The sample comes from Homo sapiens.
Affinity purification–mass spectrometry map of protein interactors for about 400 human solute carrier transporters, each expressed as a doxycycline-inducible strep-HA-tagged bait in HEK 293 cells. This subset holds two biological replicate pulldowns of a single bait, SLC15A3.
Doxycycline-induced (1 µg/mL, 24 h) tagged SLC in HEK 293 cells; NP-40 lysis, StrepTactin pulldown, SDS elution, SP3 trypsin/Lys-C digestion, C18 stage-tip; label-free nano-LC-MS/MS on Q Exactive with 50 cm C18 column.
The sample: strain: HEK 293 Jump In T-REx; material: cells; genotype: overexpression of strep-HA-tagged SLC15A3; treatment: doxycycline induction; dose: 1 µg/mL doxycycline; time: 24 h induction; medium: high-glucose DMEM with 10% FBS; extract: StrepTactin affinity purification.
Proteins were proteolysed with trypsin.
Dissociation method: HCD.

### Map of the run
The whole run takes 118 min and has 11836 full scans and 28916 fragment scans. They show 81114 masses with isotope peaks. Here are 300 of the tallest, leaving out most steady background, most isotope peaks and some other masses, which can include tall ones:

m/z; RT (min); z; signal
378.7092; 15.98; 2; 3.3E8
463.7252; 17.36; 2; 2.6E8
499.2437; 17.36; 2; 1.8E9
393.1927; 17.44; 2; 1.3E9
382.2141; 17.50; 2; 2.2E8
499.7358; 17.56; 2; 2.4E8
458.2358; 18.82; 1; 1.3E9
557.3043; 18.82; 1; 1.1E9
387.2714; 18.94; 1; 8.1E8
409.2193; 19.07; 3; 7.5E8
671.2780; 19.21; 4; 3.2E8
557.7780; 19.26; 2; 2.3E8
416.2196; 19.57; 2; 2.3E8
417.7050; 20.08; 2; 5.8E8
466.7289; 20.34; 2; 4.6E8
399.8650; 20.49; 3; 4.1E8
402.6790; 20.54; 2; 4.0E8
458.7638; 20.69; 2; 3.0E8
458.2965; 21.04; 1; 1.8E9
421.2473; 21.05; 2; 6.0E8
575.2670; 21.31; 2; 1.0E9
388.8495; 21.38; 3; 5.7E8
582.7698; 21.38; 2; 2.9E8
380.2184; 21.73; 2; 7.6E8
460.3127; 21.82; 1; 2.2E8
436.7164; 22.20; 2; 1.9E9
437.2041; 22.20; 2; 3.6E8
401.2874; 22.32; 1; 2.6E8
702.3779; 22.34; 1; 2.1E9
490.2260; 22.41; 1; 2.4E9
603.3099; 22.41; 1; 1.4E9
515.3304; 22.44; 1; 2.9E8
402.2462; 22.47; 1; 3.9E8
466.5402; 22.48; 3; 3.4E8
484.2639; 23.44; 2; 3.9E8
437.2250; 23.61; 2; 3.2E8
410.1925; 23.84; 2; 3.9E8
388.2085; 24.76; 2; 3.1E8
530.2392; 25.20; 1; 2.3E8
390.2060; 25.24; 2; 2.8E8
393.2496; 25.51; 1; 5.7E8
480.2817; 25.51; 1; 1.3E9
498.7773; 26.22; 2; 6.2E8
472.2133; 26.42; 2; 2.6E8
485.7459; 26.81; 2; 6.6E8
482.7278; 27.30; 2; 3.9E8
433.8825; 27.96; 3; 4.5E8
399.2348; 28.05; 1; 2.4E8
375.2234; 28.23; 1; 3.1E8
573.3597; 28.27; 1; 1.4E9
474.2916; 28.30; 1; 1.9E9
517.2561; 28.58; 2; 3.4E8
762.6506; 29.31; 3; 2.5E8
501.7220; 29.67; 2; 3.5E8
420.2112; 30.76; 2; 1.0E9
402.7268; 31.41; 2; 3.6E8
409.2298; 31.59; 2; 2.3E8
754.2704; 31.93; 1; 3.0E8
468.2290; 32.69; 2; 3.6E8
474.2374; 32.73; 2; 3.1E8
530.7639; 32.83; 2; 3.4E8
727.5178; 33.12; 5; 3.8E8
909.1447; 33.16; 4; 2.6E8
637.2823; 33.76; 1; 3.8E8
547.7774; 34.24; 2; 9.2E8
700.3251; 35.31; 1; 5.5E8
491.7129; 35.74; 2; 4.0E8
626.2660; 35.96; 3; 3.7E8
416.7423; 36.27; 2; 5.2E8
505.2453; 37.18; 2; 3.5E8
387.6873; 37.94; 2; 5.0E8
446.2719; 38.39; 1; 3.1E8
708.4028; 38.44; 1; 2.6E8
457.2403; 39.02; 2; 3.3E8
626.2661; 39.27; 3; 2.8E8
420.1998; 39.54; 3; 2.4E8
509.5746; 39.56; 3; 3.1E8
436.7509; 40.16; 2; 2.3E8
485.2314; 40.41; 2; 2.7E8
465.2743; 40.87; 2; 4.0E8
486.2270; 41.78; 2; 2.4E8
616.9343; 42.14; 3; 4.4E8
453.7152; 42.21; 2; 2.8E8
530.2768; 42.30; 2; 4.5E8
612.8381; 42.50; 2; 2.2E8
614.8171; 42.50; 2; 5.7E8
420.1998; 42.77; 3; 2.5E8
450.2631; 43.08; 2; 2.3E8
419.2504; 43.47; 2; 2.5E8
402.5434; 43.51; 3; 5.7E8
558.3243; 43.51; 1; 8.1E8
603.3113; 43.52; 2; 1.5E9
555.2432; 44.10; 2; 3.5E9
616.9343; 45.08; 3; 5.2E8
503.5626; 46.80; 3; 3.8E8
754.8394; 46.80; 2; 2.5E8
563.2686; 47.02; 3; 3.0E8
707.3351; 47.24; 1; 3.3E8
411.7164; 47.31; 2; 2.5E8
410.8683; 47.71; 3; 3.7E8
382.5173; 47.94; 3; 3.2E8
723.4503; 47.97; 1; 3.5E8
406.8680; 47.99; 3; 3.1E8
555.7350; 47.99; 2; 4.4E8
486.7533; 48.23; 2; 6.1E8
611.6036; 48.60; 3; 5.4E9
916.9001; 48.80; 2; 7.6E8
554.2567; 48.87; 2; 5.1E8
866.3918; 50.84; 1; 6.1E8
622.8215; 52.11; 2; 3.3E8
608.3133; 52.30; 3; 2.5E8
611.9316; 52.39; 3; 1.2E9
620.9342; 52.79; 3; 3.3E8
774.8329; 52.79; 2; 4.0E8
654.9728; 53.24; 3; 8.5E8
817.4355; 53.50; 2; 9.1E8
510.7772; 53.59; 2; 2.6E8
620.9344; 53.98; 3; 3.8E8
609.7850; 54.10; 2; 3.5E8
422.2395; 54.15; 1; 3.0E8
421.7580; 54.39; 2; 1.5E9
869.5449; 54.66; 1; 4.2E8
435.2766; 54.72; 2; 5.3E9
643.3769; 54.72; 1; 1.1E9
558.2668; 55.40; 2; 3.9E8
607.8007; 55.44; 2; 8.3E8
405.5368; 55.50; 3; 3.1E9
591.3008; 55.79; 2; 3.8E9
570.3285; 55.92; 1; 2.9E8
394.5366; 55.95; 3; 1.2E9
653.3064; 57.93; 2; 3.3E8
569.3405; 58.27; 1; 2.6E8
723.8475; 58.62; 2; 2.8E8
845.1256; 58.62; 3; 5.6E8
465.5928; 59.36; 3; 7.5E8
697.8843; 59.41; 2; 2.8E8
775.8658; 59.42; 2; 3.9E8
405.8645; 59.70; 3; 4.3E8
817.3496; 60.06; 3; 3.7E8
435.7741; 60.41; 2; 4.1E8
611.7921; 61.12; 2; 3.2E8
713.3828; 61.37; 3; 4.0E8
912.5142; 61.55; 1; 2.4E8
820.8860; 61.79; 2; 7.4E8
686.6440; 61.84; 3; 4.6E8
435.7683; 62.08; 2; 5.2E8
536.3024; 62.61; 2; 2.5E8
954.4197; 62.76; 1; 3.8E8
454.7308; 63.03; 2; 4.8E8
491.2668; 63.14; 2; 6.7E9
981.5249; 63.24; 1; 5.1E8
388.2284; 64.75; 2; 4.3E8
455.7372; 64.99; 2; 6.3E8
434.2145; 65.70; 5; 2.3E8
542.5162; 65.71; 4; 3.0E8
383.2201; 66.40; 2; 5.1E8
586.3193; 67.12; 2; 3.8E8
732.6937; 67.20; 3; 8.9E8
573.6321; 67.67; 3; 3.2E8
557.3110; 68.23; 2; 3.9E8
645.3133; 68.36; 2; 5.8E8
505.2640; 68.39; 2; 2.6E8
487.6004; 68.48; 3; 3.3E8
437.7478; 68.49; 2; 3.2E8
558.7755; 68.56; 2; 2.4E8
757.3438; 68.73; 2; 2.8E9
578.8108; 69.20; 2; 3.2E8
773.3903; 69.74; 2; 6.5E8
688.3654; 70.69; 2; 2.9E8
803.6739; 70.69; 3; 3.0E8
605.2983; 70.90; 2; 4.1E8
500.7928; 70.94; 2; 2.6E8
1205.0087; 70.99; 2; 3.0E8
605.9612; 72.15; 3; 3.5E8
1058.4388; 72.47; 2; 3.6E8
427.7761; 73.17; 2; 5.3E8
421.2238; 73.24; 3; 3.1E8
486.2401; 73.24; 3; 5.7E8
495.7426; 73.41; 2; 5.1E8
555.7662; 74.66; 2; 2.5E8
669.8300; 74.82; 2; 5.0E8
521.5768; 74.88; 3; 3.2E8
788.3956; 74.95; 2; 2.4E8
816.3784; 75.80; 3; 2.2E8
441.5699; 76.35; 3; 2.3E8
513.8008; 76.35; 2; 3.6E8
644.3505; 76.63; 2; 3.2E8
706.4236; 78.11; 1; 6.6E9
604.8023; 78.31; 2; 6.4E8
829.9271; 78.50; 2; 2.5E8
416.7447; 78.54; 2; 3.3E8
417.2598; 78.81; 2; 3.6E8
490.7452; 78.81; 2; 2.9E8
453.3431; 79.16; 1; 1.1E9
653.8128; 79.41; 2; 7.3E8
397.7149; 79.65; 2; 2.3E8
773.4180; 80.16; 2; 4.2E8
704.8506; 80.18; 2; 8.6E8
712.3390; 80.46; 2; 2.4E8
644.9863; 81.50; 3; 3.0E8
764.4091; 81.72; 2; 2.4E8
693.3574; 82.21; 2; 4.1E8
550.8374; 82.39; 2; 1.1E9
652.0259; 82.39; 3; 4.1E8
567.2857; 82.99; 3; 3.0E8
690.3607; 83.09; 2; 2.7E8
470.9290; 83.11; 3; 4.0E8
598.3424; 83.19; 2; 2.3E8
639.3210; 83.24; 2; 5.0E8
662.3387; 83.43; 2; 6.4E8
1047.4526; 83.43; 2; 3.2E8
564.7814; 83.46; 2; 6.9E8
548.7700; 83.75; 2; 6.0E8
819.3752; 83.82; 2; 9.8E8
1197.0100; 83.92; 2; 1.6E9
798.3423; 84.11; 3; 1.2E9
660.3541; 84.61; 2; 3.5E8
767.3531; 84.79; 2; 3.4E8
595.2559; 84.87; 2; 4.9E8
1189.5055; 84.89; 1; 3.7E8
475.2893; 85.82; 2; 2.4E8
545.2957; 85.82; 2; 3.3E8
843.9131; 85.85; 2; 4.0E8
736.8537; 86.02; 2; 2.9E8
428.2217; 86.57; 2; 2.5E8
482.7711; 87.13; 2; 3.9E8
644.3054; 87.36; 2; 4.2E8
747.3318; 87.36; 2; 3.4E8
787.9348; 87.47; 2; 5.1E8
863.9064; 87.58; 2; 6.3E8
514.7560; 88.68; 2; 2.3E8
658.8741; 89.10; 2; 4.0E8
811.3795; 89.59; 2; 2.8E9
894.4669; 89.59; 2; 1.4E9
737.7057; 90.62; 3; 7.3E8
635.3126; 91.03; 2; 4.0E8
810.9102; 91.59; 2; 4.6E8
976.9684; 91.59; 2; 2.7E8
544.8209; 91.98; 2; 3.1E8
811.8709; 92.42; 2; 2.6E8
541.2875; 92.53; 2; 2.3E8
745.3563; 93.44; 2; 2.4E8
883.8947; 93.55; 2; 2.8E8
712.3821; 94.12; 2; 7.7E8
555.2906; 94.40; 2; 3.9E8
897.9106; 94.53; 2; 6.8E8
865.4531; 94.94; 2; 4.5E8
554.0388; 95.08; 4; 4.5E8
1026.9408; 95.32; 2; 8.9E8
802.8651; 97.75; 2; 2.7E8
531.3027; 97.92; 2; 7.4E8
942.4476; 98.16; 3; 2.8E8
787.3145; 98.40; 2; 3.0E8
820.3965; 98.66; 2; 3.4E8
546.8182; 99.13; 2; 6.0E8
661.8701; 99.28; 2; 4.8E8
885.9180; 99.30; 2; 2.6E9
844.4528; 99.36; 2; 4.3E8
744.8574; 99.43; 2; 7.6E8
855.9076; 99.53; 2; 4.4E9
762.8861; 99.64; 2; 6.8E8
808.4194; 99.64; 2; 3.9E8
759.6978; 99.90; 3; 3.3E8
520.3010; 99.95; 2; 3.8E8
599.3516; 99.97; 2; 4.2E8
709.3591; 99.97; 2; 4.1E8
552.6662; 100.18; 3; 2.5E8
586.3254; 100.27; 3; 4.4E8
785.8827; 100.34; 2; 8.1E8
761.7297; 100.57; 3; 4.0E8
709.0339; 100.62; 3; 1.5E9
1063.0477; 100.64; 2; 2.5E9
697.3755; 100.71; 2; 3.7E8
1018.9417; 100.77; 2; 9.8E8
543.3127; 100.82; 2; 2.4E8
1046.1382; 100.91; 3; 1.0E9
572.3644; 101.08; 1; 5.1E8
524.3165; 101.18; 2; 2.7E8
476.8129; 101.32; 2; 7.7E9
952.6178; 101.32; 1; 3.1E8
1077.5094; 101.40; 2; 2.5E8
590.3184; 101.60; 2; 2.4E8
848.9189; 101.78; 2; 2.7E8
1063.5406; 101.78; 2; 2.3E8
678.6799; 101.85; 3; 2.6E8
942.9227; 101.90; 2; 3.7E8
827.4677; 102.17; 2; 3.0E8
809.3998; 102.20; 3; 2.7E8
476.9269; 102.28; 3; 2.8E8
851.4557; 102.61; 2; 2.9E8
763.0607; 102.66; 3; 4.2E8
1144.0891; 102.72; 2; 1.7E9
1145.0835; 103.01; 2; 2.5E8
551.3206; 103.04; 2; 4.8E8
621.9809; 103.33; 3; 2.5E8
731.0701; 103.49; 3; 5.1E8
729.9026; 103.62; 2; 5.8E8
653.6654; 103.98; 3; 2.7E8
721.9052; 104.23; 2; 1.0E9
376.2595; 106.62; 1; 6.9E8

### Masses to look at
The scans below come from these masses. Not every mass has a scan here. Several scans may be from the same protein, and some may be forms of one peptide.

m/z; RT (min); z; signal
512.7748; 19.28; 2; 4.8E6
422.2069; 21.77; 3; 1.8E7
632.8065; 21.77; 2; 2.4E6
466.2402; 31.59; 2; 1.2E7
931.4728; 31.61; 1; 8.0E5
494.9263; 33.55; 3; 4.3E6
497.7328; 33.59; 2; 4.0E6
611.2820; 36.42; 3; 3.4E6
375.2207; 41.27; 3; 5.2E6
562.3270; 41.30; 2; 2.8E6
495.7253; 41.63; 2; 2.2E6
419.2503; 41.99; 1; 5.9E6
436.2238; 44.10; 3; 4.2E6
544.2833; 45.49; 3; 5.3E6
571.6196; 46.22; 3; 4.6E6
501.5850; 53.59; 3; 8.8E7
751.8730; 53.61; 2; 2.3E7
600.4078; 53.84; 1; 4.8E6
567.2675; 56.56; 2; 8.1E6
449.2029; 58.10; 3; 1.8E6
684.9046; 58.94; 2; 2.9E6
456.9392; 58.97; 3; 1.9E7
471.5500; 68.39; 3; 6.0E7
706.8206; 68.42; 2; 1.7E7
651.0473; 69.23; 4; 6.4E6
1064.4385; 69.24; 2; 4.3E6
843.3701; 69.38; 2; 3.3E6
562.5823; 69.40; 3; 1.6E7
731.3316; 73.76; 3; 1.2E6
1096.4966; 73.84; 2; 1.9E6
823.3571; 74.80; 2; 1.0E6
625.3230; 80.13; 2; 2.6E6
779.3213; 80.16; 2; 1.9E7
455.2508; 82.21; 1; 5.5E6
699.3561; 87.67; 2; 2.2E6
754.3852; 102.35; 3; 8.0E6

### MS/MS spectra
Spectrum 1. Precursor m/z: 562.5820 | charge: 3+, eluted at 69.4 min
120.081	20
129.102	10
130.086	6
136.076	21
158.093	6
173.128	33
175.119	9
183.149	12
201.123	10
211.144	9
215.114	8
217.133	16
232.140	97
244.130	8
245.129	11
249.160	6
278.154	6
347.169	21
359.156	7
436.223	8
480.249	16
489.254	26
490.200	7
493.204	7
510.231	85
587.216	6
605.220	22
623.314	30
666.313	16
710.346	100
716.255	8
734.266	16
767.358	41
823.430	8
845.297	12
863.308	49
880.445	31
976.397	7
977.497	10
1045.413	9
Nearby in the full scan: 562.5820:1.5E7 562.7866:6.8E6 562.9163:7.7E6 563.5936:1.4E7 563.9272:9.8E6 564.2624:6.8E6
Candidate sequences:
- KDDMDEEISIYDGR 99%
Source protein: Calmegin (CLGN, O14967)
Identified fragments:
- 175.119: y1
- 232.140: y2
- 347.169: y3
- 510.231: y4
- 623.314: y5
- 710.346: y6
- 823.430: y7
- 244.130: b2
- 359.156: b3
- 490.200: b4
- 605.220: b5
- 734.266: b6
- 863.308: b7
- 976.397: b8
- 158.093: y1-NH3
- 215.114: y2-NH3
- 493.204: y4-NH3
- 587.216: b5-H2O
- 716.255: b6-H2O
- 845.297: b7-H2O
- 1045.413: b9-H2O
- 173.128: int IS-CO
- 201.123: int IS
- 136.076: imm Y

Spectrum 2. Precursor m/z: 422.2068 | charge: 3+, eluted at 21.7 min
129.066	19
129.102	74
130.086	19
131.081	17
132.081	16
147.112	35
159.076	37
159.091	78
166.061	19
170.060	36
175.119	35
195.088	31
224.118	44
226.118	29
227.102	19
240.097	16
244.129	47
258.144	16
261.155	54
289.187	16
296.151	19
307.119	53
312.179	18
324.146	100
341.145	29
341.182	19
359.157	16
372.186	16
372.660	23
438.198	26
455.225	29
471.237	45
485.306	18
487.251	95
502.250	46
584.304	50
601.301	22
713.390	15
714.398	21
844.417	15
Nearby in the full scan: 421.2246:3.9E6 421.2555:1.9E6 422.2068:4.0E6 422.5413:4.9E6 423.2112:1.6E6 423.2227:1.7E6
Candidate sequences:
- WHPDKNPENK 99%
Source protein: DnaJ homolog subfamily B member 6 (DNAJB6, O75190) (or a close relative)
Identified fragments:
- 147.112: y1
- 261.155: y2
- 131.081: y2++
- 487.251: y4
- 244.129: y4++
- 844.417: y7
- 471.237: y8++
- 324.146: b2
- 129.102: y1-H2O
- 130.086: y1-NH3
- 372.186: y3-H2O
- 296.151: a2
- 227.102: int PE
- 341.145: int NPE
- 341.182: int PDK
- 455.225: int PDKN
- 159.091: imm W

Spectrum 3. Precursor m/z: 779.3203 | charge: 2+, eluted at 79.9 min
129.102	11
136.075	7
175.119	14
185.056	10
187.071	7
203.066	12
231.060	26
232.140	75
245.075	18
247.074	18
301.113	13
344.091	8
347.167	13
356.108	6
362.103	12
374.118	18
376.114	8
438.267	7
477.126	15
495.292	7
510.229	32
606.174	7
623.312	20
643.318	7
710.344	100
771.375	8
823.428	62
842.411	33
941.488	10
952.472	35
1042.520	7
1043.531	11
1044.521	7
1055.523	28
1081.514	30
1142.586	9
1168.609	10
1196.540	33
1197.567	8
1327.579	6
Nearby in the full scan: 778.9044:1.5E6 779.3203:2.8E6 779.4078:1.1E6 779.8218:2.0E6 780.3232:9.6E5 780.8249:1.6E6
Compared with scan 1, the neutral mass is about 128.10 Da lighter. Recurring here: that scan's y1, y2, y3, y4, y5, y6 and y7. Shifted by that mass: that scan's b3 to 231.060 (b2 here), b4 to 362.103 (b3 here), b5 to 477.126 (b4 here), b6 to 606.174 (b5 here).
Candidate sequences:
- DDMDEEISIYDGR 99%
Source protein: Calmegin (CLGN, O14967)
Identified fragments:
- 175.119: y1
- 232.140: y2
- 347.167: y3
- 510.229: y4
- 623.312: y5
- 710.344: y6
- 823.428: y7
- 952.472: y8
- 1081.514: y9
- 1196.540: y10
- 1327.579: y11
- 231.060: b2
- 362.103: b3
- 477.126: b4
- 606.174: b5
- 344.091: b3-H2O
- 203.066: a2
- 245.075: int DE
- 247.074: int DM
- 356.108: int DEE-H2O
- 374.118: int DEE
- 376.114: int MDE
- 136.075: imm Y
Likely co-fragmented peptide: VSTTLNVAQAYYAR, 2+, precursor 778.91. Ions: y5 643.318, y6 771.375, y7 842.411, y8 941.488, y9 1055.523, y10 1168.609

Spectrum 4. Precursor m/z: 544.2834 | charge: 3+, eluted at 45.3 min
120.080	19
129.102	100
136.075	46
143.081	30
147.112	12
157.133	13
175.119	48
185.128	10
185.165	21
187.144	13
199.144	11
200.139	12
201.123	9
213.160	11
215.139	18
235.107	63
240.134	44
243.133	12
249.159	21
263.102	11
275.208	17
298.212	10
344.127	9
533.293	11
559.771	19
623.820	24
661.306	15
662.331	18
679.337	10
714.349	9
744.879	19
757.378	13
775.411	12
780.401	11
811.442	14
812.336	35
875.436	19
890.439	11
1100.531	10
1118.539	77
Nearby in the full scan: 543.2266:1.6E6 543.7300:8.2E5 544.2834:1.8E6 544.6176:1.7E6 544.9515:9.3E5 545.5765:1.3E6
Candidate sequences:
- AALEKPMDLEEEKK 99%
Source protein: Calmegin (CLGN, O14967)
Identified fragments:
- 147.112: y1
- 275.208: y2
- 533.293: y4
- 662.331: y5
- 775.411: y6
- 890.439: y7
- 1118.539: y9
- 559.771: y9++
- 623.820: y10++
- 744.879: y12++
- 780.401: y13++
- 143.081: b2
- 129.102: y1-H2O
- 1100.531: y9-H2O
- 679.337: y11-H2O++
- 344.127: int PMD

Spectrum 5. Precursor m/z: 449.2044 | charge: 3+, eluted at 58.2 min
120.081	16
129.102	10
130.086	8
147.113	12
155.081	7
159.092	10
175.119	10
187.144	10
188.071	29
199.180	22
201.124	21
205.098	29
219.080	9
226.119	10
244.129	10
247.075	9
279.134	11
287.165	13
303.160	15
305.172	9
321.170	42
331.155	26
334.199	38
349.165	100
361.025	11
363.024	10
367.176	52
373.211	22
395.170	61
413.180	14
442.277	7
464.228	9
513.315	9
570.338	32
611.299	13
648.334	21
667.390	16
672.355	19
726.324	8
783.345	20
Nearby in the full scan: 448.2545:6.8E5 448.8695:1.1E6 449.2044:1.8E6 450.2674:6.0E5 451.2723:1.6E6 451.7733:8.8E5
Candidate sequences: not identified

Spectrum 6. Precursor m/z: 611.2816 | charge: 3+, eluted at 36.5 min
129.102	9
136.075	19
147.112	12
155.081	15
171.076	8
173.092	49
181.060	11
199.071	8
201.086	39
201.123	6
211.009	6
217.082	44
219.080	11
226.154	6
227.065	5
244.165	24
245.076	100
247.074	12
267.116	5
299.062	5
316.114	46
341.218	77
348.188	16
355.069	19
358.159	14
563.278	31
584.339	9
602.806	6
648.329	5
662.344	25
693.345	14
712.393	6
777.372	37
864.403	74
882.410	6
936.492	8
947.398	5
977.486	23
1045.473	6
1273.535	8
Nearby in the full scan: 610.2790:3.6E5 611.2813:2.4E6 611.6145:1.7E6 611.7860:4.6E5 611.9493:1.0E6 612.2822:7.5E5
Candidate sequences:
- AEDMYSAQSHQAATPPK 99%
Source protein: G-protein coupled receptor family C group 5 member C (GPRC5C, Q9NQ84)
Identified fragments:
- 147.112: y1
- 244.165: y2
- 341.218: y3
- 584.339: y6
- 712.393: y7
- 936.492: y9
- 693.345: y13++
- 201.086: b2
- 316.114: b3
- 129.102: y1-H2O
- 226.154: y2-H2O
- 348.188: y7-NH3++
- 602.806: y12-H2O++
- 173.092: a2
- 136.075: imm Y

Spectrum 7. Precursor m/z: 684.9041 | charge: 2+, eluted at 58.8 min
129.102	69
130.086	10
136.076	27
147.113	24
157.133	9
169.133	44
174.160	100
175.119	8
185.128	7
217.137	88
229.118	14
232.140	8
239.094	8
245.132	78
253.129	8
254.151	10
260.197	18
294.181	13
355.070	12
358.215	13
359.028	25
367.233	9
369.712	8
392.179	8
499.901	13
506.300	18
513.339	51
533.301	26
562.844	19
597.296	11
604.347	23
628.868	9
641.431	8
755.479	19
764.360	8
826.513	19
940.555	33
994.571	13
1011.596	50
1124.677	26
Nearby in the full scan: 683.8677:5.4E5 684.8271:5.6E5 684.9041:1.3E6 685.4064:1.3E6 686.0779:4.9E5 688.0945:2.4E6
Candidate sequences:
- IMIANANKPGVLK 99%
Source protein: Calmegin (CLGN, O14967)
Identified fragments:
- 147.113: y1
- 260.197: y2
- 513.339: y5
- 641.431: y6
- 755.479: y7
- 826.513: y8
- 940.555: y9
- 1011.596: y10
- 506.300: y10++
- 1124.677: y11
- 562.844: y11++
- 245.132: b2
- 358.215: b3
- 129.102: y1-H2O
- 130.086: y1-NH3
- 994.571: y10-NH3
- 217.137: a2
- 157.133: int IA-CO
- 185.128: int IA
- 254.151: int PGV
- 367.233: int PGVL

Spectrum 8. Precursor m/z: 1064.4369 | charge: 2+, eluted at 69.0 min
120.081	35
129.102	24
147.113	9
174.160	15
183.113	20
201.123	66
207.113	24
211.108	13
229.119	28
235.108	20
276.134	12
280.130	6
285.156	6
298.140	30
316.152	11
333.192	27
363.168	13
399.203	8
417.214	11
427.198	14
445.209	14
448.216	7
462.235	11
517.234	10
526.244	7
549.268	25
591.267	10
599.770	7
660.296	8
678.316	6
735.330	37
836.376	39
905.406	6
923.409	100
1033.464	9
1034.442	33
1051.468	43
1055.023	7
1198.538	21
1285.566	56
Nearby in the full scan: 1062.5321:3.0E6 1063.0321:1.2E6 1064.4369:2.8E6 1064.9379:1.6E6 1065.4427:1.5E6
Candidate sequences: no reliable match

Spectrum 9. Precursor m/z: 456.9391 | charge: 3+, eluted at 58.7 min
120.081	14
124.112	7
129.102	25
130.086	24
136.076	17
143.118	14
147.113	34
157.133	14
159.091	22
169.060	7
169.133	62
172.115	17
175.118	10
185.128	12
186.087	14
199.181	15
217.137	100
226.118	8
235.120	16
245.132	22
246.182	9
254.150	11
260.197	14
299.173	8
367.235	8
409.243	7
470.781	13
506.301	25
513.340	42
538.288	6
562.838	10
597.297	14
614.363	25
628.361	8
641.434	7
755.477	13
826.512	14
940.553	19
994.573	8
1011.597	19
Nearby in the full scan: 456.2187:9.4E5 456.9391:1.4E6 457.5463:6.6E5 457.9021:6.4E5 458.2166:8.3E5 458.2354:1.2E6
The same neutral mass as scan 7, at another charge and at about the same time. Recurring here: that scan's y5, y6, y7, y8, y9, y10, y10++ and y11++.
Candidate sequences:
- IMIANANKPGVLK 99%
Source protein: Calmegin (CLGN, O14967)
Identified fragments:
- 147.113: y1
- 260.197: y2
- 513.340: y5
- 641.434: y6
- 755.477: y7
- 826.512: y8
- 940.553: y9
- 470.781: y9++
- 1011.597: y10
- 506.301: y10++
- 562.838: y11++
- 628.361: y12++
- 245.132: b2
- 129.102: y1-H2O
- 130.086: y1-NH3
- 994.573: y10-NH3
- 217.137: a2
- 157.133: int IA-CO
- 185.128: int IA
- 186.087: int AN
- 254.150: int PGV
- 299.173: int IAN
- 367.235: int PGVL

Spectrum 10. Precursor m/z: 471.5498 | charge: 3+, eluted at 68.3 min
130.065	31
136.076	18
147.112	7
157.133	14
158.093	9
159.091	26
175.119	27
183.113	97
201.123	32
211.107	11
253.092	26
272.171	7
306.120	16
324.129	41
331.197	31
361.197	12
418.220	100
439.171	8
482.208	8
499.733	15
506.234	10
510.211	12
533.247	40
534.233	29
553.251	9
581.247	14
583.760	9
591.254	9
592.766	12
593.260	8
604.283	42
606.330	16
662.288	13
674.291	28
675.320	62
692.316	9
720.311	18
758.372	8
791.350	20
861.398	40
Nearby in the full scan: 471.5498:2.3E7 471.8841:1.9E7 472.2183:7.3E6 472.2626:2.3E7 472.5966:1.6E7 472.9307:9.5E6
Candidate sequences:
- EVADHWAADGWR 99%
Source protein: Calmegin (CLGN, O14967)
Identified fragments:
- 175.119: y1
- 361.197: y2
- 418.220: y3
- 533.247: y4
- 604.283: y5
- 675.320: y6
- 861.398: y7
- 499.733: y8++
- 592.766: y10++
- 158.093: y1-NH3
- 583.760: y10-H2O++
- 211.107: b2-H2O
- 534.233: b5-H2O
- 720.311: b6-H2O
- 791.350: b7-H2O
- 201.123: a2
- 253.092: int DH
- 324.129: int ADH
- 439.171: int DHW
- 510.211: int ADHW
- 159.091: imm W

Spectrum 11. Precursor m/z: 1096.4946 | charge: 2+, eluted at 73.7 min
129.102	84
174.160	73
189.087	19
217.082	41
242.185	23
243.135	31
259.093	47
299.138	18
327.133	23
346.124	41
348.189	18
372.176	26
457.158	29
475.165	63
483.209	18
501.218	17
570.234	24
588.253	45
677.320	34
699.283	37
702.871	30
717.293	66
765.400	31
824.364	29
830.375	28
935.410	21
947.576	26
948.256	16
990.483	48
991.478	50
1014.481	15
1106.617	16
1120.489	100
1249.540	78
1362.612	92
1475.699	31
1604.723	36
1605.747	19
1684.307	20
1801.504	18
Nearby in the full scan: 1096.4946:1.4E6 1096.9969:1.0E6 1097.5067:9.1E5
Candidate sequences:
- SEEEIEIIEGQEESNQSNK 99%
Source protein: Calmegin (CLGN, O14967)
Identified fragments:
- 348.189: y3
- 677.320: y6
- 935.410: y8
- 1120.489: y10
- 1249.540: y11
- 1362.612: y12
- 1475.699: y13
- 1604.723: y14
- 217.082: b2
- 346.124: b3
- 475.165: b4
- 588.253: b5
- 717.293: b6
- 830.375: b7
- 129.102: y1-H2O
- 457.158: b4-H2O
- 570.234: b5-H2O
- 699.283: b6-H2O
- 189.087: a2
- 243.135: int EI
- 259.093: int EE
- 372.176: int EEI
- 501.218: int EEEI

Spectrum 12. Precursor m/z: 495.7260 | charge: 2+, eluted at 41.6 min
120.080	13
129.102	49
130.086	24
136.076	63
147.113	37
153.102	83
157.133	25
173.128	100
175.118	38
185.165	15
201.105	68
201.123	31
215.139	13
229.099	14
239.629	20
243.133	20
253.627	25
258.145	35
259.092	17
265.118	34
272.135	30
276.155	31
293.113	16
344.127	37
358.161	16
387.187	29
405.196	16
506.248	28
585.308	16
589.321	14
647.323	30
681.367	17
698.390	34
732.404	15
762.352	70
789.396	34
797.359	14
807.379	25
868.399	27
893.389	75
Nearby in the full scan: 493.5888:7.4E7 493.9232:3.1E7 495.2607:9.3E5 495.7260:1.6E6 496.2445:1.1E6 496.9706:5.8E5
Candidate sequences:
- PMDLEEEK 99%
Source protein: Calmegin (CLGN, O14967)
Identified fragments:
- 147.113: y1
- 276.155: y2
- 405.196: y3
- 647.323: y5
- 762.352: y6
- 893.389: y7
- 229.099: b2
- 344.127: b3
- 129.102: y1-H2O
- 130.086: y1-NH3
- 258.145: y2-H2O
- 387.187: y3-H2O
- 201.105: a2
- 358.161: int DLE

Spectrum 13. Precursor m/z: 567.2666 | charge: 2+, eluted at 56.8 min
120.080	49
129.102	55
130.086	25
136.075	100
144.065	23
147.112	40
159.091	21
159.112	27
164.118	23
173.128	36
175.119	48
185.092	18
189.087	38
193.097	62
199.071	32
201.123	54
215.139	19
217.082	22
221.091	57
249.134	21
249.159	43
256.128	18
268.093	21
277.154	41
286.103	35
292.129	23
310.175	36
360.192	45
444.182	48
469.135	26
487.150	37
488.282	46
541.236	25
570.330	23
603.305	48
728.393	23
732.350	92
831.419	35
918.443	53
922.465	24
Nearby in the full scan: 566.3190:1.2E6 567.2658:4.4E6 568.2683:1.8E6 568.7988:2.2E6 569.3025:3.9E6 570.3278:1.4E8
Candidate sequences: none found

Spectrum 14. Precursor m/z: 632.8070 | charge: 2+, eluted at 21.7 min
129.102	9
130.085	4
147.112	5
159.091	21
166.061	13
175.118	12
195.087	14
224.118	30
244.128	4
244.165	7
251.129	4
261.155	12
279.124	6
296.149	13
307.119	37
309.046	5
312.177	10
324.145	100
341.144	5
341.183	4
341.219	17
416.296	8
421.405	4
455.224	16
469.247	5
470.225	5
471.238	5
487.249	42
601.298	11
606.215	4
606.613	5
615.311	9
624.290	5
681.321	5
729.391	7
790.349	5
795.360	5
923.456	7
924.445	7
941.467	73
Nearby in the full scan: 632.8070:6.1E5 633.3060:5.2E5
The same neutral mass as scan 2, in a different charge state and at about the same time. Recurring here: that scan's b2, y1, y2, y4 and y8++.
Candidate sequences:
- WHPDKNPENK 99%
Source protein: DnaJ homolog subfamily B member 6 (DNAJB6, O75190) (or a close relative)
Identified fragments:
- 147.112: y1
- 261.155: y2
- 487.249: y4
- 601.298: y5
- 729.391: y6
- 941.467: y8
- 471.238: y8++
- 324.145: b2
- 129.102: y1-H2O
- 130.085: y1-NH3
- 244.128: y2-NH3
- 470.225: y4-NH3
- 923.456: y8-H2O
- 924.445: y8-NH3
- 296.149: a2
- 624.290: parent-NH3++
- 341.144: int NPE
- 341.183: int PDK
- 455.224: int PDKN
- 681.321: int PDKNPE
- 159.091: imm W

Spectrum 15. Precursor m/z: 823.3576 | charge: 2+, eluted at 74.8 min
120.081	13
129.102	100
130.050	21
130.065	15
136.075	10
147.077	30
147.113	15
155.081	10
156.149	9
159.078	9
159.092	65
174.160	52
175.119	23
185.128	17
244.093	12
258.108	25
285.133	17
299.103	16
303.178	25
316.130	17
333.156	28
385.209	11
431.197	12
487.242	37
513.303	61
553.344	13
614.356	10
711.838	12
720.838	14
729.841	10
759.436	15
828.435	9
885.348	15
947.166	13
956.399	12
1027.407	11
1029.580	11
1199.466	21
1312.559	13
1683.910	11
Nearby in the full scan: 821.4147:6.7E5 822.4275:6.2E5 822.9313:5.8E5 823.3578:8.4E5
Candidate sequences:
- FHENDNGAAAGDLWQ picked at isotope +1 99%
Source protein: Protein CASP (CUX1, Q13948)
Identified fragments:
- 147.077: y1
- 333.156: y2
- 285.133: b2
- 885.348: b8
- 956.399: b9
- 1027.407: b10
- 1199.466: b12
- 1312.559: b13
- 130.050: y1-NH3
- 316.130: y2-NH3
- 244.093: int AGD
- 120.081: imm F
- 159.092: imm W

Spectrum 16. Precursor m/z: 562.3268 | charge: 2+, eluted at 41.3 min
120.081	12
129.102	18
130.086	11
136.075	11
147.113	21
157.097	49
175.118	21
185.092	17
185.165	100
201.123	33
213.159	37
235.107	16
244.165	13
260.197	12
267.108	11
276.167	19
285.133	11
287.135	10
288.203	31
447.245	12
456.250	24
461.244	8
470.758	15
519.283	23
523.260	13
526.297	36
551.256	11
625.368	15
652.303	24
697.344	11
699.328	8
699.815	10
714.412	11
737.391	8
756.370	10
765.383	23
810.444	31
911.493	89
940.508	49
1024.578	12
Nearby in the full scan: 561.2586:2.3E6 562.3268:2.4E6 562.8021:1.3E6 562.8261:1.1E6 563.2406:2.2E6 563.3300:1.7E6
Candidate sequences:
- VLTGQVHELK 99%
Source protein: Ceramide synthase 1 (CERS1, P27544)
Identified fragments:
- 147.113: y1
- 260.197: y2
- 526.297: y4
- 625.368: y5
- 810.444: y7
- 911.493: y8
- 456.250: y8++
- 1024.578: y9
- 213.159: b2
- 129.102: y1-H2O
- 130.086: y1-NH3
- 447.245: y8-H2O++
- 185.165: a2
- 267.108: int HE
- 287.135: int TGQ

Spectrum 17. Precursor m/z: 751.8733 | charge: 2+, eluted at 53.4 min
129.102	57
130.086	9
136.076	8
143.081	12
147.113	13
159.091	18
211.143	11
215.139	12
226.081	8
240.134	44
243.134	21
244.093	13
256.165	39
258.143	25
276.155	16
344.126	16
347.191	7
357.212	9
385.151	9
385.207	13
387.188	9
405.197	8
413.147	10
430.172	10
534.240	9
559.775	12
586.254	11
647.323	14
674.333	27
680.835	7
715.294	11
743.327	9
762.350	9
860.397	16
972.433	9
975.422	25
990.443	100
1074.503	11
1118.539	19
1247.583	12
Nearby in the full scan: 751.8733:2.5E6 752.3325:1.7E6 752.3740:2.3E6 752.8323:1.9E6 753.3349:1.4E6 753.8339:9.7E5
Against scan 4, this peptide measures about 128.10 Da lighter. Shared peaks include scan 4's b2 and y1. Shifted by that mass: scan 4's y4 to 405.197 (y3 here), y5 to 534.240 (y4 here), y6 to 647.323 (y5 here), y7 to 762.350 (y6 here), y9 to 990.443 (y8 here).
Candidate sequences:
- AALEKPMDLEEEK 99%
Source protein: Calmegin (CLGN, O14967)
Identified fragments:
- 147.113: y1
- 276.155: y2
- 405.197: y3
- 534.240: y4
- 647.323: y5
- 762.350: y6
- 990.443: y8
- 1118.539: y9
- 559.775: y9++
- 1247.583: y10
- 680.835: y11++
- 143.081: b2
- 256.165: b3
- 385.207: b4
- 129.102: y1-H2O
- 130.086: y1-NH3
- 258.143: y2-H2O
- 387.188: y3-H2O
- 972.433: y8-H2O
- 357.212: a4
- 215.139: int LE-CO
- 243.134: int LE
- 344.126: int PMD
- 586.254: int PMDLE
- 715.294: int PMDLEE

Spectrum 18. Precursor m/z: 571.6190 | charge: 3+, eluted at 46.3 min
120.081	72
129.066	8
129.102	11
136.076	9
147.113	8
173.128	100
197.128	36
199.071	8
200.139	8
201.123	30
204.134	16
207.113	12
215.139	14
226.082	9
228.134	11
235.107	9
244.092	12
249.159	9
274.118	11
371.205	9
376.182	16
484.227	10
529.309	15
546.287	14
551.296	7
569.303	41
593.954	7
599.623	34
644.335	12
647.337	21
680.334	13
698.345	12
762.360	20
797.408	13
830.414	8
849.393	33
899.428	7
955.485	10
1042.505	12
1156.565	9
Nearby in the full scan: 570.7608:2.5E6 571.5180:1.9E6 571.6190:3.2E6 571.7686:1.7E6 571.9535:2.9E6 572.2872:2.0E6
Candidate sequences:
- SLENLNSGTVEPTHSK 99%
Source protein: Bifunctional 3'-5' exonuclease/ATP-dependent helicase WRN (WRN, Q14191)
Identified fragments:
- 147.113: y1
- 371.205: y3
- 569.303: y5
- 698.345: y6
- 797.408: y7
- 955.485: y9
- 1042.505: y10
- 1156.565: y11
- 201.123: b2
- 129.102: y1-H2O
- 551.296: y5-H2O
- 680.334: y6-H2O
- 173.128: a2

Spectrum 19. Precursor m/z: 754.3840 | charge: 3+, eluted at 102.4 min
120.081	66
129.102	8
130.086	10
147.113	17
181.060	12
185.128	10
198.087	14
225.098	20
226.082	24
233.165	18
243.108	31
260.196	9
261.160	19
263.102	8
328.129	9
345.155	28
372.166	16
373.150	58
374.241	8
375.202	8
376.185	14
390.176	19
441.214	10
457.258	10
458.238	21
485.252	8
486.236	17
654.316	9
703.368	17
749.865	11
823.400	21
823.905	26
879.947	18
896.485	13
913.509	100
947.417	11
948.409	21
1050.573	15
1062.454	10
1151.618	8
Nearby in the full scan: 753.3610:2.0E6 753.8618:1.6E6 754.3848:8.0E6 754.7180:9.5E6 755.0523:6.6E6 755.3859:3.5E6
Candidate sequences:
- QNFLLFDMTTHPLTNNNIK 99%
Source protein: Golgi phosphoprotein 3 (GOLPH3, Q9H4A6)
Identified fragments:
- 147.113: y1
- 260.196: y2
- 374.241: y3
- 703.368: y6
- 913.509: y8
- 457.258: y8++
- 1050.573: y9
- 1151.618: y10
- 749.865: y13++
- 823.400: y14++
- 879.947: y15++
- 243.108: b2
- 390.176: b3
- 129.102: y1-H2O
- 130.086: y1-NH3
- 896.485: y8-NH3
- 225.098: b2-H2O
- 226.082: b2-NH3
- 372.166: b3-H2O
- 373.150: b3-NH3
- 485.252: b4-H2O
- 486.236: b4-NH3
- 233.165: int FL-CO
- 261.160: int FL
- 263.102: int FD
- 375.202: int NFL
- 376.185: int LFD
- 654.316: int PLTNNN
- 120.081: imm F
- 823.905: y14++ isotope

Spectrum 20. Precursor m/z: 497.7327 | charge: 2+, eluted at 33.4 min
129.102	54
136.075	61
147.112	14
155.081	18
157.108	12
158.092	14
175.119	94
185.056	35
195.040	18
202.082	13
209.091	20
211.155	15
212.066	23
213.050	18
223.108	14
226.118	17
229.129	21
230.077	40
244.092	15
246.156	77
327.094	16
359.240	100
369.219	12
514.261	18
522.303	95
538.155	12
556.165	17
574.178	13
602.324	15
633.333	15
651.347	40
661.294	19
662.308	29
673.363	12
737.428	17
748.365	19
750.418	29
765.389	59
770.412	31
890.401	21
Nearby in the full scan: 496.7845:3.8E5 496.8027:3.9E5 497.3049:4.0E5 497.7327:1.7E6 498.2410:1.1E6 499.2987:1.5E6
Candidate sequences:
- DNNEYIAR 99%
Source protein: RING finger protein 145 (RNF145, Q96MT1)
Identified fragments:
- 175.119: y1
- 246.156: y2
- 359.240: y3
- 522.303: y4
- 651.347: y5
- 765.389: y6
- 230.077: b2
- 157.108: y1-H2O
- 158.092: y1-NH3
- 229.129: y2-NH3
- 633.333: y5-H2O
- 748.365: y6-NH3
- 212.066: b2-H2O
- 213.050: b2-NH3
- 327.094: b3-NH3
- 202.082: a2
- 244.092: int NE
- 136.075: imm Y

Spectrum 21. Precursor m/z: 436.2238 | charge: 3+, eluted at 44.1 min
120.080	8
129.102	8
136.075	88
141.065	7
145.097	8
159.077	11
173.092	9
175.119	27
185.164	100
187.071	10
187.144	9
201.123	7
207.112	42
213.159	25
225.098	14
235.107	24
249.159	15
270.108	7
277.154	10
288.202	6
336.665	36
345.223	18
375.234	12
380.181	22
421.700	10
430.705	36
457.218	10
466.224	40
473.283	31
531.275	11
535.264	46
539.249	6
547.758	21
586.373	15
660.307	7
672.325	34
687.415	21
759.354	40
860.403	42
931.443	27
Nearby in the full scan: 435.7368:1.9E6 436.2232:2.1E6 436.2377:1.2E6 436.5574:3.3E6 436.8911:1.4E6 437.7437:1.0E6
Candidate sequences:
- VLYATSHC(cam)SLR 99%
Source protein: Ceramide synthase 1 (CERS1, P27544)
Identified fragments:
- 175.119: y1
- 288.202: y2
- 375.234: y3
- 535.264: y4
- 672.325: y5
- 336.665: y5++
- 759.354: y6
- 380.181: y6++
- 860.403: y7
- 430.705: y7++
- 931.443: y8
- 466.224: y8++
- 547.758: y9++
- 213.159: b2
- 421.700: y7-H2O++
- 457.218: y8-H2O++
- 185.164: a2
- 145.097: int AT-CO
- 173.092: int AT
- 201.123: int SL
- 207.112: int YA-CO
- 225.098: int SH
- 235.107: int YA
- 249.159: int LY-CO
- 277.154: int LY
- 136.075: imm Y

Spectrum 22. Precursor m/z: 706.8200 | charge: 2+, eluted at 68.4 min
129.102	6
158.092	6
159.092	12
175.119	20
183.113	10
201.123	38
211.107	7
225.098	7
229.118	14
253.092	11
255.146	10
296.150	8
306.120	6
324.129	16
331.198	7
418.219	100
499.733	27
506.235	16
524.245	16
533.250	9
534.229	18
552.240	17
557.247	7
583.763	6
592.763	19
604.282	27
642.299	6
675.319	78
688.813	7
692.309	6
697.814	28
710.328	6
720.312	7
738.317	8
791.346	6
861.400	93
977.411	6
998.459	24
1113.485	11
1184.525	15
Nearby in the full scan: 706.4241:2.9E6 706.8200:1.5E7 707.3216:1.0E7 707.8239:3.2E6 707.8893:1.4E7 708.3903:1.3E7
Same neutral mass as scan 10, in a different charge state and at about the same time. Shared peaks include scan 10's y1, y3, y4, y5, y6, y7, y8++ and y10++.
Candidate sequences:
- EVADHWAADGWR 99%
Source protein: Calmegin (CLGN, O14967)
Identified fragments:
- 175.119: y1
- 418.219: y3
- 533.250: y4
- 604.282: y5
- 675.319: y6
- 861.400: y7
- 998.459: y8
- 499.733: y8++
- 1113.485: y9
- 557.247: y9++
- 1184.525: y10
- 592.763: y10++
- 642.299: y11++
- 229.118: b2
- 552.240: b5
- 738.317: b6
- 158.092: y1-NH3
- 583.763: y10-H2O++
- 211.107: b2-H2O
- 534.229: b5-H2O
- 720.312: b6-H2O
- 791.346: b7-H2O
- 977.411: b9-H2O
- 201.123: a2
- 524.245: a5
- 710.328: a6
- 697.814: parent-H2O++
- 225.098: int DH-CO
- 253.092: int DH
- 324.129: int ADH
- 159.092: imm W

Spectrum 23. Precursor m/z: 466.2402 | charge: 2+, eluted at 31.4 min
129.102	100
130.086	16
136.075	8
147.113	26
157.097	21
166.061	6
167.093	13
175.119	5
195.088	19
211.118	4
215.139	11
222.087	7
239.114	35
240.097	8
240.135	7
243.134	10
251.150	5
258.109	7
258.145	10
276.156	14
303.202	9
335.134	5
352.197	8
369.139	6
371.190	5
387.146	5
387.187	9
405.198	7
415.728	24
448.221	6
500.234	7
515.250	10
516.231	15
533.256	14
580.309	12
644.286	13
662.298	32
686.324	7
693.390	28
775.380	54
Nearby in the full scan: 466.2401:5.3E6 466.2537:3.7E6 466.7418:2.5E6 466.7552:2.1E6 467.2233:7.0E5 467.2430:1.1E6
Candidate sequences:
- GVLEQEEK 99%
Source protein: Calmegin (CLGN, O14967)
Identified fragments:
- 147.113: y1
- 276.156: y2
- 405.198: y3
- 533.256: y4
- 662.298: y5
- 775.380: y6
- 157.097: b2
- 130.086: y1-NH3
- 258.145: y2-H2O
- 387.187: y3-H2O
- 515.250: y4-H2O
- 516.231: y4-NH3
- 644.286: y5-H2O
- 129.102: a2
- 215.139: int LE-CO
- 240.097: int EQ-H2O
- 243.134: int LE
- 258.109: int EQ
- 371.190: int LEQ
- 500.234: int LEQE

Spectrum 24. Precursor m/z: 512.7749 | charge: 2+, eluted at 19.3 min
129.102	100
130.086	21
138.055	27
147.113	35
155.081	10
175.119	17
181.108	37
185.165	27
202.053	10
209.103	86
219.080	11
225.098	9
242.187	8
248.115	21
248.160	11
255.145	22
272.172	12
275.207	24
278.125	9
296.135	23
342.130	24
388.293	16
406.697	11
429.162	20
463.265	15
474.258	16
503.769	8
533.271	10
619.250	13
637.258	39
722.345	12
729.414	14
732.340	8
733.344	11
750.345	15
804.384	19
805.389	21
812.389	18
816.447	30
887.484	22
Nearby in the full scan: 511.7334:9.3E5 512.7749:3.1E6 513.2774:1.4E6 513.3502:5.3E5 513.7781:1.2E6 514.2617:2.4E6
Candidate sequences:
- HASPEDIKK 99%
Source protein: DnaJ homolog subfamily B member 6 (DNAJB6, O75190)
Identified fragments:
- 147.113: y1
- 275.207: y2
- 388.293: y3
- 729.414: y6
- 816.447: y7
- 887.484: y8
- 209.103: b2
- 296.135: b3
- 637.258: b6
- 750.345: b7
- 129.102: y1-H2O
- 130.086: y1-NH3
- 278.125: b3-H2O
- 619.250: b6-H2O
- 181.108: a2
- 722.345: a7
- 503.769: parent-H2O++
- 242.187: int IK
- 342.130: int PED
- 429.162: int SPED

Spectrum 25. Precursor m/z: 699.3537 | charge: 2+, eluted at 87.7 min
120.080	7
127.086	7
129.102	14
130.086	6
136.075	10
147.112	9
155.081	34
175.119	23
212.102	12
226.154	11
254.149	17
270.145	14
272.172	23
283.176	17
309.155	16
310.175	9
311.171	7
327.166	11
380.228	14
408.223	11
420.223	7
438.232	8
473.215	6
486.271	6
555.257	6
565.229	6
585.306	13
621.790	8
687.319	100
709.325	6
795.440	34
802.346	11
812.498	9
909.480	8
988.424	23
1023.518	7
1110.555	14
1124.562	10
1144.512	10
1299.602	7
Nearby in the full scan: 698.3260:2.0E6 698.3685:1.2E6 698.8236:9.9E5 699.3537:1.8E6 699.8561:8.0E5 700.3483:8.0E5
Candidate sequences:
- SSLSNNPLFQYK 99%
Source protein: RING finger protein 145 (RNF145, Q96MT1)
Identified fragments:
- 147.112: y1
- 310.175: y2
- 438.232: y3
- 585.306: y4
- 795.440: y6
- 909.480: y7
- 1023.518: y8
- 1110.555: y9
- 129.102: y1-H2O
- 130.086: y1-NH3
- 420.223: y3-H2O
- 270.145: b3-H2O
- 486.271: int PLFQ
- 120.080: imm F
- 136.075: imm Y

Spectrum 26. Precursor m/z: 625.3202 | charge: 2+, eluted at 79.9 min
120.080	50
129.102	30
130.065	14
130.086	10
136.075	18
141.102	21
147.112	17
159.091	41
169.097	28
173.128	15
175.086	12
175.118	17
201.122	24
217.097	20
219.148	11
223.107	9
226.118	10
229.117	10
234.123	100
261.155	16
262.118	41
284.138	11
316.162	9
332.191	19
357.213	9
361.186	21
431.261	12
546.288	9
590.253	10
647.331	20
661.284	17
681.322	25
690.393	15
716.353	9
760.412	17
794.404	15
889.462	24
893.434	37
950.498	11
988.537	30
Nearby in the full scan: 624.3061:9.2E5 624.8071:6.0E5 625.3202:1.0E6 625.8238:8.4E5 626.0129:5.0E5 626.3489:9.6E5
Candidate sequences:
- NFVELTDVANK 90%
Source protein: Bifunctional 3'-5' exonuclease/ATP-dependent helicase WRN (WRN, Q14191)
Identified fragments:
- 147.112: y1
- 261.155: y2
- 332.191: y3
- 431.261: y4
- 546.288: y5
- 647.331: y6
- 760.412: y7
- 889.462: y8
- 988.537: y9
- 262.118: b2
- 361.186: b3
- 129.102: y1-H2O
- 130.086: y1-NH3
- 234.123: a2
- 201.122: int VE-CO
- 229.117: int VE
- 120.080: imm F

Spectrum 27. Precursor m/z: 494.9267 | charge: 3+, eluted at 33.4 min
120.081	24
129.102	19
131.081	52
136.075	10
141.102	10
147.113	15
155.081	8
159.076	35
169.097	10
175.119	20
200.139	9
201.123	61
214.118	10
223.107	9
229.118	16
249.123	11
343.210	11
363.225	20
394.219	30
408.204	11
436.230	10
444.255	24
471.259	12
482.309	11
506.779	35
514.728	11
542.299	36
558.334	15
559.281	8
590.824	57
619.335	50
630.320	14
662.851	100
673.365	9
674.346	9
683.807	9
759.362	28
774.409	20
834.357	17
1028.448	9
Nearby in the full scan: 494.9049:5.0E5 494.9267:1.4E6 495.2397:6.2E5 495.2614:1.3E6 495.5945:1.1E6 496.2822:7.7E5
Candidate sequences:
- SASGPAASESRPLPR 99%
Source protein: TAF6-like RNA polymerase II p300/CBP-associated factor-associated factor 65 kDa subunit 6L (TAF6L, Q9Y6J9)
Identified fragments:
- 175.119: y1
- 482.309: y4
- 363.225: y6++
- 471.259: y8++
- 506.779: y9++
- 542.299: y10++
- 590.824: y11++
- 619.335: y12++
- 662.851: y13++
- 159.076: b2
- 131.081: a2
- 141.102: int PA-CO
- 155.081: int GP
- 169.097: int PA

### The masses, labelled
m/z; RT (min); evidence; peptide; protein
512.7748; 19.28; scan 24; HASPEDIKK; DNAJB6
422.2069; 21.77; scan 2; WHPDKNPENK; DNAJB6 (or a close relative)
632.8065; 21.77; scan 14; WHPDKNPENK; DNAJB6 (or a close relative)
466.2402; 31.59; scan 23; GVLEQEEK; CLGN
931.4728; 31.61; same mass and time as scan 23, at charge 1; GVLEQEEK; CLGN
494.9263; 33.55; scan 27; SASGPAASESRPLPR; TAF6L
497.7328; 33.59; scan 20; DNNEYIAR; RNF145
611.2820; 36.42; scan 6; AEDMYSAQSHQAATPPK; GPRC5C
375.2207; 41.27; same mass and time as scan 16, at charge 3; VLTGQVHELK; CERS1
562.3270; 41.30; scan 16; VLTGQVHELK; CERS1
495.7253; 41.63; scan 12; PMDLEEEK; CLGN
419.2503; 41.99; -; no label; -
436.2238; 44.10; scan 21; VLYATSHC(cam)SLR; CERS1
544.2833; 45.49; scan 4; AALEKPMDLEEEKK; CLGN
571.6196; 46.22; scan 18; SLENLNSGTVEPTHSK; WRN
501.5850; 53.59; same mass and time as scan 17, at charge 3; AALEKPMDLEEEK; CLGN
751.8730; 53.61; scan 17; AALEKPMDLEEEK; CLGN
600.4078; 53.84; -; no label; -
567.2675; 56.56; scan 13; no label; -
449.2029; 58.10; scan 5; no label; -
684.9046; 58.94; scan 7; IMIANANKPGVLK; CLGN
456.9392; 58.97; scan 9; IMIANANKPGVLK; CLGN
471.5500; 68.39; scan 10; EVADHWAADGWR; CLGN
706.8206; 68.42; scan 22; EVADHWAADGWR; CLGN
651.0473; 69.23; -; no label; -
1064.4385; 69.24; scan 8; no label; -
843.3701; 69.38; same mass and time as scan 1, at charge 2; KDDMDEEISIYDGR; CLGN
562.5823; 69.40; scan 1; KDDMDEEISIYDGR; CLGN
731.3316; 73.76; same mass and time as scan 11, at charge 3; SEEEIEIIEGQEESNQSNK; CLGN
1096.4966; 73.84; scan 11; SEEEIEIIEGQEESNQSNK; CLGN
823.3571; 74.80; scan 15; FHENDNGAAAGDLWQ picked at isotope +1; CUX1
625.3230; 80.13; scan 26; NFVELTDVANK; WRN
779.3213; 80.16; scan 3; DDMDEEISIYDGR; CLGN
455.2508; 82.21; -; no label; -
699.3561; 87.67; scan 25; SSLSNNPLFQYK; RNF145
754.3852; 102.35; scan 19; QNFLLFDMTTHPLTNNNIK; GOLPH3

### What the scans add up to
- Scans 1, 3, 4, 7, 9, 10, 11, 12, 17, 22 and 23: 9 peptides of Calmegin (CLGN, O14967). These scans cover residues 81-94, 434-445, 448-460, 517-524, 528-541 and 560-578 of its 610 residues.
- Scans 2, 14 and 24: 2 peptides of DnaJ homolog subfamily B member 6 (DNAJB6, O75190). These scans cover residues 13-21 and 30-39 of its 326 residues. 1 of the peptides could also come from a close relative.
- Scans 16 and 21: 2 peptides of Ceramide synthase 1 (CERS1, P27544). These scans cover residues 263-273 and 309-318 of its 350 residues.
- Scans 18 and 26: 2 peptides of Bifunctional 3'-5' exonuclease/ATP-dependent helicase WRN (WRN, Q14191). These scans cover residues 157-167 and 478-493 of its 1432 residues.
- Scans 20 and 25: 2 peptides of RING finger protein 145 (RNF145, Q96MT1). These scans cover residues 41-52 and 628-635 of its 663 residues.